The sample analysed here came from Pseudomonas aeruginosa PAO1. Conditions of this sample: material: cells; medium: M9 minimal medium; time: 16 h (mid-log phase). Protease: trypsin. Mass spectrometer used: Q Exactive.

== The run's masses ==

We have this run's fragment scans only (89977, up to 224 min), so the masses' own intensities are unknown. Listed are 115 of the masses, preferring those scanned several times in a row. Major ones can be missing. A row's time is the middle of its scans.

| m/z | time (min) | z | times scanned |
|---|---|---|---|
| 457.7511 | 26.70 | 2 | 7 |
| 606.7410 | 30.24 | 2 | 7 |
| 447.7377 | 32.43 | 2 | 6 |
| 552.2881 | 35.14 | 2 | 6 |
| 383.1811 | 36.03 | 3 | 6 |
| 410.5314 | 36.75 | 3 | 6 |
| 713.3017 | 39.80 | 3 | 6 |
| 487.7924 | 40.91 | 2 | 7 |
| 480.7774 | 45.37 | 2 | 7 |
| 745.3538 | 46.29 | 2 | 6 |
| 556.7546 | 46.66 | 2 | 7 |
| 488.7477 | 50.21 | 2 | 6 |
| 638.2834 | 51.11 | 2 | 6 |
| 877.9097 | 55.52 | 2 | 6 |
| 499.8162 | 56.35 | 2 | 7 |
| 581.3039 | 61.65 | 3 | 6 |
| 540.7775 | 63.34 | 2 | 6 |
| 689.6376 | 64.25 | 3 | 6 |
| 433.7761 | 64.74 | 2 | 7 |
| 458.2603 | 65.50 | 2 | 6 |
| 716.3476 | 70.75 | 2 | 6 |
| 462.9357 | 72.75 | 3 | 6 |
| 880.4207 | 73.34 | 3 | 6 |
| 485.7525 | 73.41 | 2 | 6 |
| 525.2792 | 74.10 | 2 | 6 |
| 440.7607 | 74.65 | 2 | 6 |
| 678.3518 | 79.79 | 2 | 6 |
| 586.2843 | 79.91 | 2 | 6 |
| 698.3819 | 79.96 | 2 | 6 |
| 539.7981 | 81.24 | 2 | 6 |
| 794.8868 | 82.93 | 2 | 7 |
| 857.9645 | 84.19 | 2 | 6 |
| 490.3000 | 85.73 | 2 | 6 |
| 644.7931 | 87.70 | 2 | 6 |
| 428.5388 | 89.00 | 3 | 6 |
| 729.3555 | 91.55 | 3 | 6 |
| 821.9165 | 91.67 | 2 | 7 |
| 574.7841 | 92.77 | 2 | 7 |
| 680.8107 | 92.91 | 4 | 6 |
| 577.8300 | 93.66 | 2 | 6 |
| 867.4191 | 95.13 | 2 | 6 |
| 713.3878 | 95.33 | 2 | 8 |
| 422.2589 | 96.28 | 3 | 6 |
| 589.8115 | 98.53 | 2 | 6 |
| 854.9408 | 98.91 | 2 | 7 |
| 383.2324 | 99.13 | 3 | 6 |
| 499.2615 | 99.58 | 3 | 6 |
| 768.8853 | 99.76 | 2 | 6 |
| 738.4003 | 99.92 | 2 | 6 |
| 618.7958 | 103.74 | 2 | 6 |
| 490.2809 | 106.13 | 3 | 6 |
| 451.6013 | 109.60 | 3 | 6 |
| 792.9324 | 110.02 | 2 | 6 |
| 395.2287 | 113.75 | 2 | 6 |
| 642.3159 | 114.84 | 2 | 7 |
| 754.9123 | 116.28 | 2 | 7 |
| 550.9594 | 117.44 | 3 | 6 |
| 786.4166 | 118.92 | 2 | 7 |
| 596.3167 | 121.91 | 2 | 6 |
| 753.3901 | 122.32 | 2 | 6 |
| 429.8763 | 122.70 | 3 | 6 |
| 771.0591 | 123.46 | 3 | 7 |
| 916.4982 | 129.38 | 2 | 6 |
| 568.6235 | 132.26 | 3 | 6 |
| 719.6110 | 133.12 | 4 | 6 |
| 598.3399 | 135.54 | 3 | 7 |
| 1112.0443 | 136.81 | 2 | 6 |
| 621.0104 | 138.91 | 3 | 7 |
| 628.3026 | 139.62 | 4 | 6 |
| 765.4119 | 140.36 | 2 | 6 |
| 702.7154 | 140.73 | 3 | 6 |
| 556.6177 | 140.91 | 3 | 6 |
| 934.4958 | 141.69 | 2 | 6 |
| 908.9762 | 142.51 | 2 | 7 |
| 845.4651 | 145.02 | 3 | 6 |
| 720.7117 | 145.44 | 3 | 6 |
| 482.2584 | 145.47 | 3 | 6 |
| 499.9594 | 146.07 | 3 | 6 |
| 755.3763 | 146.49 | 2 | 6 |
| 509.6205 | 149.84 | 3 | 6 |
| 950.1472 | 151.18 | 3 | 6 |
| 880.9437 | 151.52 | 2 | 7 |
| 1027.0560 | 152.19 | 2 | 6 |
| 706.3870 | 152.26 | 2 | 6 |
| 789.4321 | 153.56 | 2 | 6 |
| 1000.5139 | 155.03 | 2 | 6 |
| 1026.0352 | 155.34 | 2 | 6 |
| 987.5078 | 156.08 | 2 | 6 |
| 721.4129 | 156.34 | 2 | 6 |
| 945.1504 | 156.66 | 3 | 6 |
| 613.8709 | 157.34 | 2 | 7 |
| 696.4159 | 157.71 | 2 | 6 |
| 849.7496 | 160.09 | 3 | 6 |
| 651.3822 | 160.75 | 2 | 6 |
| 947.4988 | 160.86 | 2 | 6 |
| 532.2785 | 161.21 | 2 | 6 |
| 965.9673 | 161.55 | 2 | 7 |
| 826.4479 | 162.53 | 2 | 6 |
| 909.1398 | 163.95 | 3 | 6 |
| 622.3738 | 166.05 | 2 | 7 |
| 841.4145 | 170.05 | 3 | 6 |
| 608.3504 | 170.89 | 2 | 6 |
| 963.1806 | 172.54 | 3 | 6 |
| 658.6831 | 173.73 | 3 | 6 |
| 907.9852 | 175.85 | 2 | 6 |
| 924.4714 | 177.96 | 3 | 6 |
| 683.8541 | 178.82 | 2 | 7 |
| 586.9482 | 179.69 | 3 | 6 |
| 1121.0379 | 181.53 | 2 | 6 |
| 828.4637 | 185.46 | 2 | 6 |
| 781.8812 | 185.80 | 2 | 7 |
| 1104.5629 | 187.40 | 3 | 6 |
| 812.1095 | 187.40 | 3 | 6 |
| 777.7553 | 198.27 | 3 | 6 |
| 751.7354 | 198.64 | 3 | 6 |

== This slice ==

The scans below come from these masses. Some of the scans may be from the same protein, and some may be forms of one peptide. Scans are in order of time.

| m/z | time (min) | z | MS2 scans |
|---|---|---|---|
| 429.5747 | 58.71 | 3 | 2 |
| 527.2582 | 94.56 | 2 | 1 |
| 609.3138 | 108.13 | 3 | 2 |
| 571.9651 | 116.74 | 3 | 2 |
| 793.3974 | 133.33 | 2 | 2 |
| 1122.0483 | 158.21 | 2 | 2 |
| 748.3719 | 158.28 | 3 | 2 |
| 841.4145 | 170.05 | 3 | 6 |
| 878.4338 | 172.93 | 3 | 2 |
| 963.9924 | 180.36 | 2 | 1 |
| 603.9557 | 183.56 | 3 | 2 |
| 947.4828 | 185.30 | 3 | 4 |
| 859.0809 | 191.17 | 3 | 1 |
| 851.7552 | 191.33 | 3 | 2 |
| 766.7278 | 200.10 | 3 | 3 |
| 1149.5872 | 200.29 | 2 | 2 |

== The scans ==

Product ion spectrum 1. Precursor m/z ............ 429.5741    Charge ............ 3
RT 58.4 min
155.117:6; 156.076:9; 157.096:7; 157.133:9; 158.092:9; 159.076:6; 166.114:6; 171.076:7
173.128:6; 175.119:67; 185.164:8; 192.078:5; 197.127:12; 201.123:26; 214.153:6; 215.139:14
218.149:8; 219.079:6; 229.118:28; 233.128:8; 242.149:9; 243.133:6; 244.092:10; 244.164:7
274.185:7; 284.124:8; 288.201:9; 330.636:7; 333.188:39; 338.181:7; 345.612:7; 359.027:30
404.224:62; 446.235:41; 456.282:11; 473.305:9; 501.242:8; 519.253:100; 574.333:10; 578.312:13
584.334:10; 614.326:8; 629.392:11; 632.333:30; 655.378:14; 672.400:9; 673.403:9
Top candidate: KVIDQALDAGTR, 0.99
Fragment ions: y1-NH3 = 158.092, GT internal = 159.076, y1 = 175.119, ID-CO internal = 201.123, ID internal = 229.118, DQ internal = 244.092, y3 = 333.188, y4 = 404.224, b4 = 456.282, y5-H2O = 501.242, y5 = 519.253, b5 = 584.334, y6-H2O = 614.326, y6 = 632.333, b6 = 655.378

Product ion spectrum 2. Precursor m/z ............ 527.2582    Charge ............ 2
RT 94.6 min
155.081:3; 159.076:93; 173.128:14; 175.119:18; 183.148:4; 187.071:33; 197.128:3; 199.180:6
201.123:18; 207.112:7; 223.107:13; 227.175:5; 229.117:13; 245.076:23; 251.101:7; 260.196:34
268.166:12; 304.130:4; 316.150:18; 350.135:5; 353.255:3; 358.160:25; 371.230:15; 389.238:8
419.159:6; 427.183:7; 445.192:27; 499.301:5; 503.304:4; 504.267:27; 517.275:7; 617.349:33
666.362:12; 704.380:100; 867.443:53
Top candidate: DAYSIDELK, 0.99
Fragment ions: a2 = 159.076, SI-CO internal = 173.128, b2 = 187.071, SI internal = 201.123, YS-CO internal = 223.107, ID internal = 229.117, DE internal = 245.076, YS internal = 251.101, y2 = 260.196, SID internal = 316.150, b3 = 350.135, IDE internal = 358.160, y3-H2O = 371.230, y3 = 389.238, b4-H2O = 419.159, SIDE internal = 445.192, y4 = 504.267, y5 = 617.349, y6 = 704.380, y7 = 867.443

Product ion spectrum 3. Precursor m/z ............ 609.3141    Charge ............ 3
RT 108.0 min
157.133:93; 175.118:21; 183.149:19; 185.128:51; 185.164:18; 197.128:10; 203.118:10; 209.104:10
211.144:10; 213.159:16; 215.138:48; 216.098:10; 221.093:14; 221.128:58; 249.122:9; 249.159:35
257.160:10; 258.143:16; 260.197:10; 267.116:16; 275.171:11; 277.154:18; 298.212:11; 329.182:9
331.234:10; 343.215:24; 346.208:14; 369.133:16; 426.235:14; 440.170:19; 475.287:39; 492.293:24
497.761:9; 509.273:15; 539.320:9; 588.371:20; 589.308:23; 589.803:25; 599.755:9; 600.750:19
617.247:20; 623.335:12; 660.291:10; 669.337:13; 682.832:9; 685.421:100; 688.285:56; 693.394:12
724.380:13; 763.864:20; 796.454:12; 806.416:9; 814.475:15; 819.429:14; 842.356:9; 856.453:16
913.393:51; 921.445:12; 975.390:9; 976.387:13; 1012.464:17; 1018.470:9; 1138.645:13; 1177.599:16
Top candidate: TFC(+57.02)AHAPGAVEPLGSALK, 0.99
Fragment ions: GSA internal = 216.098, a2 = 221.128, b2 = 249.122, LGS internal = 258.143, y2 = 260.197, LGSA internal = 329.182, y3 = 331.234, y7^2+ = 343.215, C(+57.02)AH internal = 369.133, PLGSA internal = 426.235, C(+57.02)AHA internal = 440.170, y5 = 475.287, PLGSAL internal = 539.320, y6 = 588.371, b5 = 617.247, a6 = 660.291, y7 = 685.421, b6 = 688.285, y8-H2O = 796.454, b8 = 842.356, b9 = 913.393, b10 = 1012.464, y12 = 1138.645
Apparently also in the isolation window: AIIYGEPSHYAIYAQK (3+, m/z 608.65): b2 = 185.128, y2 = 275.171, b3 = 298.212, y3 = 346.208, y4 = 509.273, y6 = 693.394, y7 = 856.453, y10 = 1177.599

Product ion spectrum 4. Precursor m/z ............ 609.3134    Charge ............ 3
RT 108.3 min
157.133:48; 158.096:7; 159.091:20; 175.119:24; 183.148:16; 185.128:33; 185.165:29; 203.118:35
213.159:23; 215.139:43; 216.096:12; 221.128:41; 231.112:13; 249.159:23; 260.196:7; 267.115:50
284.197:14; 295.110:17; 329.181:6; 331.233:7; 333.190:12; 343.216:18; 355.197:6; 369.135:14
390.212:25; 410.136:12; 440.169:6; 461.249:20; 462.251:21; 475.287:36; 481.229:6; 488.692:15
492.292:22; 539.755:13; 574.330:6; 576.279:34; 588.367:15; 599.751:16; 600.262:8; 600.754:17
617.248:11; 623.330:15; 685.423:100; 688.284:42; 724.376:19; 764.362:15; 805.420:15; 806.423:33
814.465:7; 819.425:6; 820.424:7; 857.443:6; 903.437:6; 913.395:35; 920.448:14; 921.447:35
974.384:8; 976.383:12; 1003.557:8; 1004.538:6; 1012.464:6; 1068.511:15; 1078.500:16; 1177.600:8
Same precursor as scan 3 and at about the same time. Recurring here: scan 3's b9, b10, y2, y3, y5, y6, y7 and y7^2+.
Top candidate: TFC(+57.02)AHAPGAVEPLGSALK, 0.99
Fragment ions: GSA internal = 216.096, a2 = 221.128, b2-H2O = 231.112, y2 = 260.196, LGSA internal = 329.181, y3 = 331.233, y7^2+ = 343.216, PLGS internal = 355.197, C(+57.02)AH internal = 369.135, C(+57.02)AHA internal = 440.169, y5 = 475.287, y6 = 588.367, b5 = 617.248, y7 = 685.423, b6 = 688.284, y8 = 814.465, b9 = 913.395, b10 = 1012.464
Apparently also in the isolation window: M(+15.99)FDGSSIAGWK (2+, m/z 607.78): b2 = 295.110, y2 = 333.190, y3 = 390.212, b3 = 410.136, y4 = 461.249, y5 = 574.330, y8 = 805.420, y9 = 920.448

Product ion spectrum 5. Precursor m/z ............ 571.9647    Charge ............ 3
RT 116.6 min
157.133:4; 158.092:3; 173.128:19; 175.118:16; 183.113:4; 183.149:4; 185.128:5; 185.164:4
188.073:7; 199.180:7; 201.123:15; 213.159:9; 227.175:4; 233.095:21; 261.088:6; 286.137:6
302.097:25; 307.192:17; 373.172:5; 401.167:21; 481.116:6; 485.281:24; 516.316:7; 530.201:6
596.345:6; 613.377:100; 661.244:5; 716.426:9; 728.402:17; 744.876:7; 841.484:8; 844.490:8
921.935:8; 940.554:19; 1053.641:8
Top candidate: MEDDAVIVLDPVNRK, 0.99
Fragment ions: VI-CO internal = 185.164, VI internal = 213.159, a2 = 233.095, b2 = 261.088, DAV internal = 286.137, DDA internal = 302.097, y5^2+ = 307.192, DDAV internal = 401.167, y4 = 516.316, y5-NH3 = 596.345, y5 = 613.377, b6 = 661.244, y6 = 728.402, y7 = 841.484, y8 = 940.554, y9 = 1053.641

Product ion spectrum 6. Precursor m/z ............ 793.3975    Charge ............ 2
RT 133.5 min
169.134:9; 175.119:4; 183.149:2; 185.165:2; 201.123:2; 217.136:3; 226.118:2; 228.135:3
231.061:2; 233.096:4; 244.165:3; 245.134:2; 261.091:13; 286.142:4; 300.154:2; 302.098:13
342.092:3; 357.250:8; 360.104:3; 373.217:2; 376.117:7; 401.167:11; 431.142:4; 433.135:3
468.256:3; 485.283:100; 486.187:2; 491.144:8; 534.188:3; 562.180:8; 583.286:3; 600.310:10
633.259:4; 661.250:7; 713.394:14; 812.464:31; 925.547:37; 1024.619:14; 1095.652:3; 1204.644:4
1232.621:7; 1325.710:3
Compared with scan 5, this peptide measures about 128.09 Da lighter. The peaks in common include that scan's b2 and b6. Moved by the same mass: that scan's y5 to 485.283 (y4 here), y6 to 600.310 (y5 here), y7 to 713.394 (y6 here), y8 to 812.464 (y7 here), y9 to 925.547 (y8 here).
Top candidate: MEDDAVIVLDPVNR, 0.99
Fragment ions: y1 = 175.119, DD internal = 231.061, a2 = 233.096, b2 = 261.091, DAV internal = 286.142, DDA internal = 302.098, EDD-H2O internal = 342.092, EDD internal = 360.104, b3 = 376.117, DDAV internal = 401.167, EDDA internal = 431.142, y4-NH3 = 468.256, y4 = 485.283, b4 = 491.144, a5 = 534.188, b5 = 562.180, y5-NH3 = 583.286, y5 = 600.310, a6 = 633.259, b6 = 661.250, y6 = 713.394, y7 = 812.464, y8 = 925.547, y9 = 1024.619, y10 = 1095.652, y12 = 1325.710

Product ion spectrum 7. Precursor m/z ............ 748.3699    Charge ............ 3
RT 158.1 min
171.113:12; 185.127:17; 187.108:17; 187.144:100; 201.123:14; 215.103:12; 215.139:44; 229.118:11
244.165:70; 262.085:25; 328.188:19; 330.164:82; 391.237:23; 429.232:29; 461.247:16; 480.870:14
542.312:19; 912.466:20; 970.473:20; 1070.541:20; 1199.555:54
Top candidate: TLDVILTC(+57.02)QGGDYTSEVFPK, 0.90
Fragment ions: DV-CO internal = 187.108, a2 = 187.144, LD-CO internal = 201.123, DV internal = 215.103, b2 = 215.139, LD internal = 229.118, y2 = 244.165, TC(+57.02) internal = 262.085, LDV internal = 328.188, b3 = 330.164, y3 = 391.237, b4 = 429.232, b5 = 542.312, y8 = 970.473, y11 = 1199.555

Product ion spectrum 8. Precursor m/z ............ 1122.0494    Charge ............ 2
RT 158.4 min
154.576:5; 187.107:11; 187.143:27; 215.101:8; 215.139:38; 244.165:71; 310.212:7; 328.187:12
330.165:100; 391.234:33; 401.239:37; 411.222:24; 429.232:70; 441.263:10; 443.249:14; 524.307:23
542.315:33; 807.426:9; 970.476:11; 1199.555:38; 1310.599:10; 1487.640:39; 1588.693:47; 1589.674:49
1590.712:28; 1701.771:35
The same neutral mass as scan 7, at another charge and at about the same time. Shared peaks include that scan's b2, b3, b4, b5, y2, y3, y8 and y11.
Top candidate: TLDVILTC(+57.02)QGGDYTSEVFPK, 0.99
Fragment ions: DV-CO internal = 187.107, a2 = 187.143, DV internal = 215.101, b2 = 215.139, y2 = 244.165, LDV internal = 328.187, b3 = 330.165, y3 = 391.234, a4 = 401.239, b4-H2O = 411.222, b4 = 429.232, b5-H2O = 524.307, b5 = 542.315, y7 = 807.426, y8 = 970.476, y11 = 1199.555, y12-NH3 = 1310.599, y13 = 1487.640, y14 = 1588.693, y15 = 1701.771

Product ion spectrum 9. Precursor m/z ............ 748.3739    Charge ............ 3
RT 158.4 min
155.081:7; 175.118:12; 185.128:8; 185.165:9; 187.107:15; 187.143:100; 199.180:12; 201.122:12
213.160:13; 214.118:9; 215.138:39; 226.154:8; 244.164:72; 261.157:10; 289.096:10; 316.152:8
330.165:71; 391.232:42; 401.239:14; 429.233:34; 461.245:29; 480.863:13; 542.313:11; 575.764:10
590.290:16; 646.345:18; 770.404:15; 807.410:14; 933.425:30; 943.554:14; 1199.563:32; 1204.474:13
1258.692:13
The same precursor as scan 7 and at about the same time. The peaks in common include that scan's b2, b3, b4, b5, y2, y3 and y11.
Top candidate: TLDVILTC(+57.02)QGGDYTSEVFPK, 0.90
Fragment ions: VI-CO internal = 185.165, a2 = 187.143, VI internal = 213.160, b2 = 215.138, y2-H2O = 226.154, y2 = 244.164, C(+57.02)Q internal = 289.096, SEV internal = 316.152, b3 = 330.165, y3 = 391.232, a4 = 401.239, b4 = 429.233, b5 = 542.313, y11 = 1199.563

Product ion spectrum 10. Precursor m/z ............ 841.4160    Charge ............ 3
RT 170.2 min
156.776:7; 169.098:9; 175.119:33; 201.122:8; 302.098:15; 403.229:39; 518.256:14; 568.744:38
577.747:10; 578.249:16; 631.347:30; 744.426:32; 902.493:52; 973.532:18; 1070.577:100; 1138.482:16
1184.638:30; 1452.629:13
Top candidate: QMGAAHASVADDLANPASAILDIDR, 0.90
Fragment ions: PA internal = 169.098, y1 = 175.119, ADD internal = 302.098, y3 = 403.229, y4 = 518.256, b12-H2O^2+ = 568.744, b12^2+ = 577.747, b6-H2O = 578.249, y5 = 631.347, y6 = 744.426, y8 = 902.493, y9 = 973.532, y10 = 1070.577, y11 = 1184.638, b15 = 1452.629

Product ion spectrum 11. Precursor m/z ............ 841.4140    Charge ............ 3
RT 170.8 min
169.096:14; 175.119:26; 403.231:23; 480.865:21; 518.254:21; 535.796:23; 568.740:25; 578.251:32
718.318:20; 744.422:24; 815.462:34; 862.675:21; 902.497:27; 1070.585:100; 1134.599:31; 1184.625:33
Same precursor as scan 10. The peaks in common include scan 10's y1, y3, y4, y6, y8, y10 and y11.
Top candidate: QMGAAHASVADDLANPASAILDIDR, 0.90
Fragment ions: PA internal = 169.096, y1 = 175.119, y3 = 403.231, y4 = 518.254, y10^2+ = 535.796, b12-H2O^2+ = 568.740, b6-H2O = 578.251, b15-NH3^2+ = 718.318, y6 = 744.422, y7 = 815.462, y8 = 902.497, y10 = 1070.585, y11 = 1184.625

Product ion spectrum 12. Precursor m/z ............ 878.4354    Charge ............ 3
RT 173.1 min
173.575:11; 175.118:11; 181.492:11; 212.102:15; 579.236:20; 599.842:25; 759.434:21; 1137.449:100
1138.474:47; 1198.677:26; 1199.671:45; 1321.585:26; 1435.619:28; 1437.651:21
Top candidate: (-17.03)-QMGAAHASVADDLANPASAILDIDRK, 0.60
Fragment ions: NP internal = 212.102, b6 = 579.236, y11^2+ = 599.842, y6 = 759.434, b12 = 1137.449, y11 = 1198.677, b14 = 1321.585, b15 = 1435.619

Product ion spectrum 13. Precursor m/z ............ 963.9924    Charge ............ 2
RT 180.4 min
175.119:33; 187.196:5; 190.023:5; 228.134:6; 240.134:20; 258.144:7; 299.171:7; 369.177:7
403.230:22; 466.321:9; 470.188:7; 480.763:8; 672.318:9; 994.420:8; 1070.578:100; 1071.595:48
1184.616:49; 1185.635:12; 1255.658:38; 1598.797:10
Relative to scan 11, this peptide measures about 595.25 Da lighter. The peaks in common include scan 11's y1, y3, y10 and y11.
Top candidate: ASVADDLANPASAILDIDR, 0.90
Fragment ions: y1 = 175.119, b3-H2O = 240.134, b3 = 258.144, LAN internal = 299.171, y3 = 403.230, b7 = 672.318, y10 = 1070.578, y11 = 1184.616, y12 = 1255.658, y15 = 1598.797

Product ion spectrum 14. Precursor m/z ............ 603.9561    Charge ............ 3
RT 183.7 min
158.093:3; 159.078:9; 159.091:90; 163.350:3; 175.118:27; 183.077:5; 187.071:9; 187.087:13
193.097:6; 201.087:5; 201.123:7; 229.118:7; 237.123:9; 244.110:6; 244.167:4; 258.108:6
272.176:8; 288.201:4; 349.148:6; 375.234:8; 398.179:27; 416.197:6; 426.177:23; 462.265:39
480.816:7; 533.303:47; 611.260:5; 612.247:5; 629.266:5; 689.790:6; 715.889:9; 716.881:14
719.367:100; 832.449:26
Top candidate: EAGWQGYWIDAASSLR, 0.99
Fragment ions: y1-NH3 = 158.093, AS internal = 159.078, imm W = 159.091, y1 = 175.118, b2-H2O = 183.077, DA internal = 187.071, b2 = 201.087, SL internal = 201.123, ID internal = 229.118, b3 = 258.108, y2 = 288.201, QGY internal = 349.148, y3 = 375.234, b4-H2O = 426.177, y4 = 462.265, y5 = 533.303, b6-H2O = 611.260, b6 = 629.266, y7 = 719.367, y8 = 832.449

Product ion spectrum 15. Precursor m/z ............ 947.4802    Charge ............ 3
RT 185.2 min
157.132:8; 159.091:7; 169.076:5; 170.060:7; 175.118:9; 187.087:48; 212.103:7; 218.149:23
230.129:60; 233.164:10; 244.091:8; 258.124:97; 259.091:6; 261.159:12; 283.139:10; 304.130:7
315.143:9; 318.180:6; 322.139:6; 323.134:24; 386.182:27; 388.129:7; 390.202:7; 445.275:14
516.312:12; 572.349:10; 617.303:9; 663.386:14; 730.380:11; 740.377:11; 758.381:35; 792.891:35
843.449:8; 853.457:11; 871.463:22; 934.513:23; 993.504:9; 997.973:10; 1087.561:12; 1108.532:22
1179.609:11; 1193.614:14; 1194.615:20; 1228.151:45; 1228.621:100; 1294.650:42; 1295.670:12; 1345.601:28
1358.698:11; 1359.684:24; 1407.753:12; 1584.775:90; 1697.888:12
Top candidate: AWQPGGAGTGFLLPEHLDAQMFAGGIAK, 0.90
Fragment ions: imm W = 159.091, PGG internal = 212.103, y2 = 218.149, a2 = 230.129, FL-CO internal = 233.164, b2 = 258.124, FL internal = 261.159, QPG internal = 283.139, WQ internal = 315.143, GFL internal = 318.180, b3 = 386.182, y5 = 445.275, y6 = 516.312, y7 = 663.386, y15^2+ = 792.891, y10 = 993.504, y11 = 1108.532, y24^2+ = 1179.609, y13 = 1358.698, y15 = 1584.775, y16 = 1697.888

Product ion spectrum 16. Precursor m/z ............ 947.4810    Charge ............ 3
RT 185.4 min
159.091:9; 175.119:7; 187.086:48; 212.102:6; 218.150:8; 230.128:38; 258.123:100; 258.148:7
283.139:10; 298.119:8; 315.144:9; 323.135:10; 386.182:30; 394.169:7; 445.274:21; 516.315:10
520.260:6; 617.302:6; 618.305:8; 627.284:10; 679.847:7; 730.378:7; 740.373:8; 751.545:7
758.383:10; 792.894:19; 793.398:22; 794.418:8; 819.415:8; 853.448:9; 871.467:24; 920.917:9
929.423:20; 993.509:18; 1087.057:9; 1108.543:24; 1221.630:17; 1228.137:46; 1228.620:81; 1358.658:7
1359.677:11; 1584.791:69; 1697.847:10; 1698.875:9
The same precursor as scan 15 and at about the same time. The peaks in common include scan 15's b3, y2, y5, y6, y10, y11, y15 and y15^2+.
Top candidate: AWQPGGAGTGFLLPEHLDAQMFAGGIAK, 0.90
Fragment ions: imm W = 159.091, PGG internal = 212.102, y2 = 218.150, a2 = 230.128, b2 = 258.123, QPG internal = 283.139, WQ internal = 315.144, b3 = 386.182, y5 = 445.274, y6 = 516.315, y13^2+ = 679.847, y15^2+ = 792.894, y15^2+ isotope = 793.398, y8 = 794.418, y10 = 993.509, y21^2+ = 1087.057, y11 = 1108.543, y12 = 1221.630, y25^2+ = 1228.137, y15 = 1584.791, y16 = 1697.847

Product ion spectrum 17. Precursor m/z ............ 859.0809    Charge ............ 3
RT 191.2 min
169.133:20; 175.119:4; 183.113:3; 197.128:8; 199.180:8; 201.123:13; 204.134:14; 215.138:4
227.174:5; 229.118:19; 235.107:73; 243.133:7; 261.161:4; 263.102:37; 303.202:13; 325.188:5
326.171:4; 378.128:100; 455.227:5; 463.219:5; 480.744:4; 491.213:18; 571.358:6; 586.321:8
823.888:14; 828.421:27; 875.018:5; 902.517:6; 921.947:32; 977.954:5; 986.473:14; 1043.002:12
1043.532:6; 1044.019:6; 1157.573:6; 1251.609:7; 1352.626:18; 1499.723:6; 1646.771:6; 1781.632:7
Top candidate: unknown

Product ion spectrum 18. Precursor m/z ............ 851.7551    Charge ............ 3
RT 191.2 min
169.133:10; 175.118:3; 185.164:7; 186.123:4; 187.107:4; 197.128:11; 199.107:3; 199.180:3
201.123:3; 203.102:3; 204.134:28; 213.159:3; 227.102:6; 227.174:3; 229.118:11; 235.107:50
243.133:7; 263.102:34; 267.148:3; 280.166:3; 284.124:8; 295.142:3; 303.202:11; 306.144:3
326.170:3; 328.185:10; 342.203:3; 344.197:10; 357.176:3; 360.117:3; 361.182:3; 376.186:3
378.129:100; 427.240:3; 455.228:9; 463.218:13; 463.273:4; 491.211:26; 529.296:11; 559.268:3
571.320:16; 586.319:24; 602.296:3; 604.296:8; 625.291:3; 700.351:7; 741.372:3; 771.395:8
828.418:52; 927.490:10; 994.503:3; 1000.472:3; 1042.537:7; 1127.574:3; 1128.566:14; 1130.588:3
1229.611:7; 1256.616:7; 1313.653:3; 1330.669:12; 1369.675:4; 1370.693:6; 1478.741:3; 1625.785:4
Top candidate: DFDLIEPVFFTTSNVGGQGPEVGK, 0.99
Fragment ions: PV-CO internal = 169.133, y2-H2O = 186.123, y2-NH3 = 187.107, PV internal = 197.128, EP-CO internal = 199.107, LI-CO internal = 199.180, DL-CO internal = 201.123, TT internal = 203.102, y2 = 204.134, EP internal = 227.102, LI internal = 227.174, DL internal = 229.118, a2 = 235.107, IE internal = 243.133, b2 = 263.102, FF-CO internal = 267.148, GPE internal = 284.124, FF internal = 295.142, y3 = 303.202, EPV internal = 326.170, DLI internal = 342.203, PVF internal = 344.197, b3-H2O = 360.117, FDL internal = 376.186, b3 = 378.129, a4 = 463.218, b4 = 491.211, y5 = 529.296, y6 = 586.319, b5 = 604.296, y8 = 771.395, y9 = 828.418, y10 = 927.490, y12 = 1128.566, y13 = 1229.611

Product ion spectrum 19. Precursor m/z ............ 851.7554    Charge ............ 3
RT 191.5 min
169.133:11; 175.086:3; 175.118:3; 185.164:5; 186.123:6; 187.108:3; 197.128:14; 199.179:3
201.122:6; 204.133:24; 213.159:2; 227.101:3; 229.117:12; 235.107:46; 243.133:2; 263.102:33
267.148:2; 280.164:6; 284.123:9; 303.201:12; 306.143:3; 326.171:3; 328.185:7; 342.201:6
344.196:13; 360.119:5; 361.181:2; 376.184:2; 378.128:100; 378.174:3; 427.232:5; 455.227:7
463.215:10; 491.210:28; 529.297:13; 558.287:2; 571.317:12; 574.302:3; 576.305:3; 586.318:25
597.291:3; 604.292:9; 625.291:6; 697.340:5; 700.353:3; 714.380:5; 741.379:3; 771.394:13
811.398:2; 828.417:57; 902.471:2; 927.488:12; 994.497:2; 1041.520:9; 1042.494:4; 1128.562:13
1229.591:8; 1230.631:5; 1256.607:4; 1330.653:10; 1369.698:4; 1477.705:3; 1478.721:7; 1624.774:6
The same precursor as scan 18 and at about the same time. The peaks in common include scan 18's y3, y5, y6, y8, y9, y10, y12 and y13.
Top candidate: DFDLIEPVFFTTSNVGGQGPEVGK, 0.99
Fragment ions: PV-CO internal = 169.133, y2-H2O = 186.123, y2-NH3 = 187.108, PV internal = 197.128, DL-CO internal = 201.122, y2 = 204.133, EP internal = 227.101, DL internal = 229.117, a2 = 235.107, IE internal = 243.133, b2 = 263.102, GPE internal = 284.123, y3 = 303.201, EPV internal = 326.171, DLI internal = 342.201, PVF internal = 344.196, b3-H2O = 360.119, FDL internal = 376.184, b3 = 378.128, a4 = 463.215, b4 = 491.210, y5 = 529.297, y6 = 586.318, b5 = 604.292, y7-NH3 = 697.340, y7 = 714.380, y8 = 771.394, y9-NH3 = 811.398, y9 = 828.417, y10 = 927.488, y11 = 1041.520, y12 = 1128.562, y13 = 1229.591, y14 = 1330.653, y15 = 1477.705, y16 = 1624.774

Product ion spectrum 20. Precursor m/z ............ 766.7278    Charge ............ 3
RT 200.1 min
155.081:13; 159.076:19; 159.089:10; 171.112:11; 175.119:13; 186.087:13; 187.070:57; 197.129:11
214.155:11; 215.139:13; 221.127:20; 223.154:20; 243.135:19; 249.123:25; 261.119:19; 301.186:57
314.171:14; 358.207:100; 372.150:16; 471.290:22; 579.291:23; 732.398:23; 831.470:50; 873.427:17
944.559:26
Top candidate: GEGQPGDLETLEQLVNFLGPGK, 0.90
Fragment ions: PG internal = 155.081, a2 = 159.076, LG internal = 171.112, GQ internal = 186.087, b2 = 187.070, TL-H2O internal = 197.129, TL internal = 215.139, LE internal = 243.135, y3 = 301.186, y4 = 358.207, b4 = 372.150, y5 = 471.290, y7 = 732.398, y8 = 831.470, y9 = 944.559

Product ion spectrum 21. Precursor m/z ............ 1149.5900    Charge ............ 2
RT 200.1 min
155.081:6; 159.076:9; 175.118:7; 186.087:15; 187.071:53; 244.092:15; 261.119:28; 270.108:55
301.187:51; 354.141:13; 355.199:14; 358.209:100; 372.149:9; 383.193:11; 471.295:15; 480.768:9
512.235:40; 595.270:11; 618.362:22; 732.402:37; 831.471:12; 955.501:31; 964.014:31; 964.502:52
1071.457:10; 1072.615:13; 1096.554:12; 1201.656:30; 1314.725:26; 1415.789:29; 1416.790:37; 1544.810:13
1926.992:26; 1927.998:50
Same neutral mass as scan 20, in a different charge state and at about the same time. The peaks in common include scan 20's b2, b4, y3, y4, y5, y7 and y8.
Top candidate: GEGQPGDLETLEQLVNFLGPGK, 0.90
Fragment ions: PG internal = 155.081, a2 = 159.076, GQ internal = 186.087, b2 = 187.071, b3 = 244.092, PGD internal = 270.108, y3 = 301.187, b4-H2O = 354.141, y4 = 358.209, b4 = 372.149, PGDL internal = 383.193, y5 = 471.295, PGDLE internal = 512.235, y6 = 618.362, y7 = 732.402, y8 = 831.471, y18-NH3^2+ = 955.501, y18^2+ = 964.014, y10 = 1072.615, y11 = 1201.656, y12 = 1314.725, y13 = 1415.789, y13 isotope = 1416.790

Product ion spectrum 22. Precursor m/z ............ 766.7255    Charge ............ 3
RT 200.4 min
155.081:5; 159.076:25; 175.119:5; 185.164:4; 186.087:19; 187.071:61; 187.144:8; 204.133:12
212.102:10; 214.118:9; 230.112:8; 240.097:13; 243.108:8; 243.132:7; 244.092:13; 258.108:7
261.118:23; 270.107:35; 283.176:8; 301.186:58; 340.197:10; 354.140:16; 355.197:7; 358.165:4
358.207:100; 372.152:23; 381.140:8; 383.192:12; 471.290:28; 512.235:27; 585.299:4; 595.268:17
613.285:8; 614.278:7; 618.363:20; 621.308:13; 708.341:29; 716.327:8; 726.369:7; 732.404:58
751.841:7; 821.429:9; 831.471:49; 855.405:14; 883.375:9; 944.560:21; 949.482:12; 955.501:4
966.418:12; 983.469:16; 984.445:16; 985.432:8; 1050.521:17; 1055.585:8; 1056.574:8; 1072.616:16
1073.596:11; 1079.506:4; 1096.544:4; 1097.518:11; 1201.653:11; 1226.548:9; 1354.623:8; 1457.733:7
The same precursor as scan 20 and at about the same time. Recurring here: that scan's b2, b4, y3, y4, y5, y7, y8 and y9.
Top candidate: GEGQPGDLETLEQLVNFLGPGK, 0.99
Fragment ions: PG internal = 155.081, a2 = 159.076, GQ internal = 186.087, b2 = 187.071, y2 = 204.133, GPG internal = 212.102, VN internal = 214.118, EQ-CO internal = 230.112, EQ-H2O internal = 240.097, LE internal = 243.132, b3 = 244.092, EQ internal = 258.108, PGD internal = 270.107, y3-H2O = 283.176, y3 = 301.186, y4-H2O = 340.197, b4-H2O = 354.140, y4 = 358.207, b4 = 372.152, PGDL internal = 383.192, y5 = 471.290, PGDLE internal = 512.235, PGDLET internal = 613.285, y6 = 618.363, y7 = 732.404, y8 = 831.471, b9 = 883.375, y9 = 944.560, y18-NH3^2+ = 955.501, b10-H2O = 966.418, y10-NH3 = 1055.585, y10 = 1072.616, b11-H2O = 1079.506, b11 = 1097.518, y11 = 1201.653, b12 = 1226.548, b13 = 1354.623

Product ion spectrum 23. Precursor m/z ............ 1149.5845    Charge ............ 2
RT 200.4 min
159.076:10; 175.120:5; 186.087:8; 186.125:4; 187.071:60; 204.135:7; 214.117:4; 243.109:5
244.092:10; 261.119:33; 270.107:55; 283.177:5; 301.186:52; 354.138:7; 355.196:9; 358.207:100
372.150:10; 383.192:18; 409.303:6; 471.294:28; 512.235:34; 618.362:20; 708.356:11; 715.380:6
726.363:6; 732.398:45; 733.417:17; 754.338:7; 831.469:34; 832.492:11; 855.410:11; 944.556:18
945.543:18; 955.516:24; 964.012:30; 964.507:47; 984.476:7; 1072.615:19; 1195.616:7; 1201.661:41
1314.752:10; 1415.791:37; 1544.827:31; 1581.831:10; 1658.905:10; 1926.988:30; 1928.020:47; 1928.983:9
The same neutral mass as scan 22, at another charge and at about the same time. Shared peaks include scan 22's y4, y5, y6, y7, y8, y9, y10 and y11.
Top candidate: GEGQPGDLETLEQLVNFLGPGK, 0.99
Fragment ions: a2 = 159.076, GQ internal = 186.087, y2-H2O = 186.125, b2 = 187.071, y2 = 204.135, VN internal = 214.117, b3 = 244.092, PGD internal = 270.107, y3-H2O = 283.177, y3 = 301.186, b4-H2O = 354.138, y4 = 358.207, b4 = 372.150, PGDL internal = 383.192, y5 = 471.294, PGDLE internal = 512.235, y6 = 618.362, y7-NH3 = 715.380, y7 = 732.398, b8 = 754.338, y8 = 831.469, y9 = 944.556, y18^2+ = 964.012, y18^2+ isotope = 964.507, y10 = 1072.615, y11 = 1201.661, y12 = 1314.752, y13 = 1415.791, y14 = 1544.827, y18 = 1926.988

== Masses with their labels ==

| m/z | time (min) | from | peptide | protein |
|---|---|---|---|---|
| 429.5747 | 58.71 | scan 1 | KVIDQALDAGTR | asd |
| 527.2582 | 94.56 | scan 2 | DAYSIDELK | asd |
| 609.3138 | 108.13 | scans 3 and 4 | TFC(+57.02)AHAPGAVEPLGSALK | nuoF |
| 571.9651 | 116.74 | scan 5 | MEDDAVIVLDPVNRK | asd |
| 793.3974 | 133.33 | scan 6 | MEDDAVIVLDPVNR | asd |
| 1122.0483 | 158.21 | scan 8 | TLDVILTC(+57.02)QGGDYTSEVFPK | asd |
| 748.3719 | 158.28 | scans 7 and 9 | TLDVILTC(+57.02)QGGDYTSEVFPK | asd |
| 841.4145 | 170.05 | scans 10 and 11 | QMGAAHASVADDLANPASAILDIDR | asd |
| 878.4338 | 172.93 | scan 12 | (-17.03)-QMGAAHASVADDLANPASAILDIDRK (uncertain) | asd, if the peptide is right |
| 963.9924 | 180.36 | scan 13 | ASVADDLANPASAILDIDR | asd |
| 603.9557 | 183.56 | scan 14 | EAGWQGYWIDAASSLR | asd |
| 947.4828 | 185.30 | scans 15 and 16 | AWQPGGAGTGFLLPEHLDAQMFAGGIAK | nuoF |
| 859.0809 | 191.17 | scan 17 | not assigned | - |
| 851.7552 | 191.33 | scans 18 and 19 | DFDLIEPVFFTTSNVGGQGPEVGK | asd |
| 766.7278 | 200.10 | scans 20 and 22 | GEGQPGDLETLEQLVNFLGPGK | nuoF |
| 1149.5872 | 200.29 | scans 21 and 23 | GEGQPGDLETLEQLVNFLGPGK | nuoF |

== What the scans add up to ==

- Scans 1, 2, 5, 6, 7, 8, 9, 10, 11, 13, 14, 18 and 19: 9 peptides of Aspartate-semialdehyde dehydrogenase (asd, Q51344). These scans cover residues 26-49, 56-84, 87-128 and 178-202 of its 370 residues. Scan 12 may belong here too.
- Scans 3, 4, 15, 16, 20, 21, 22 and 23: 3 peptides of NADH-quinone oxidoreductase subunit F (nuoF, Q9I0J7). These scans cover residues 299-326 and 384-423 of its 448 residues.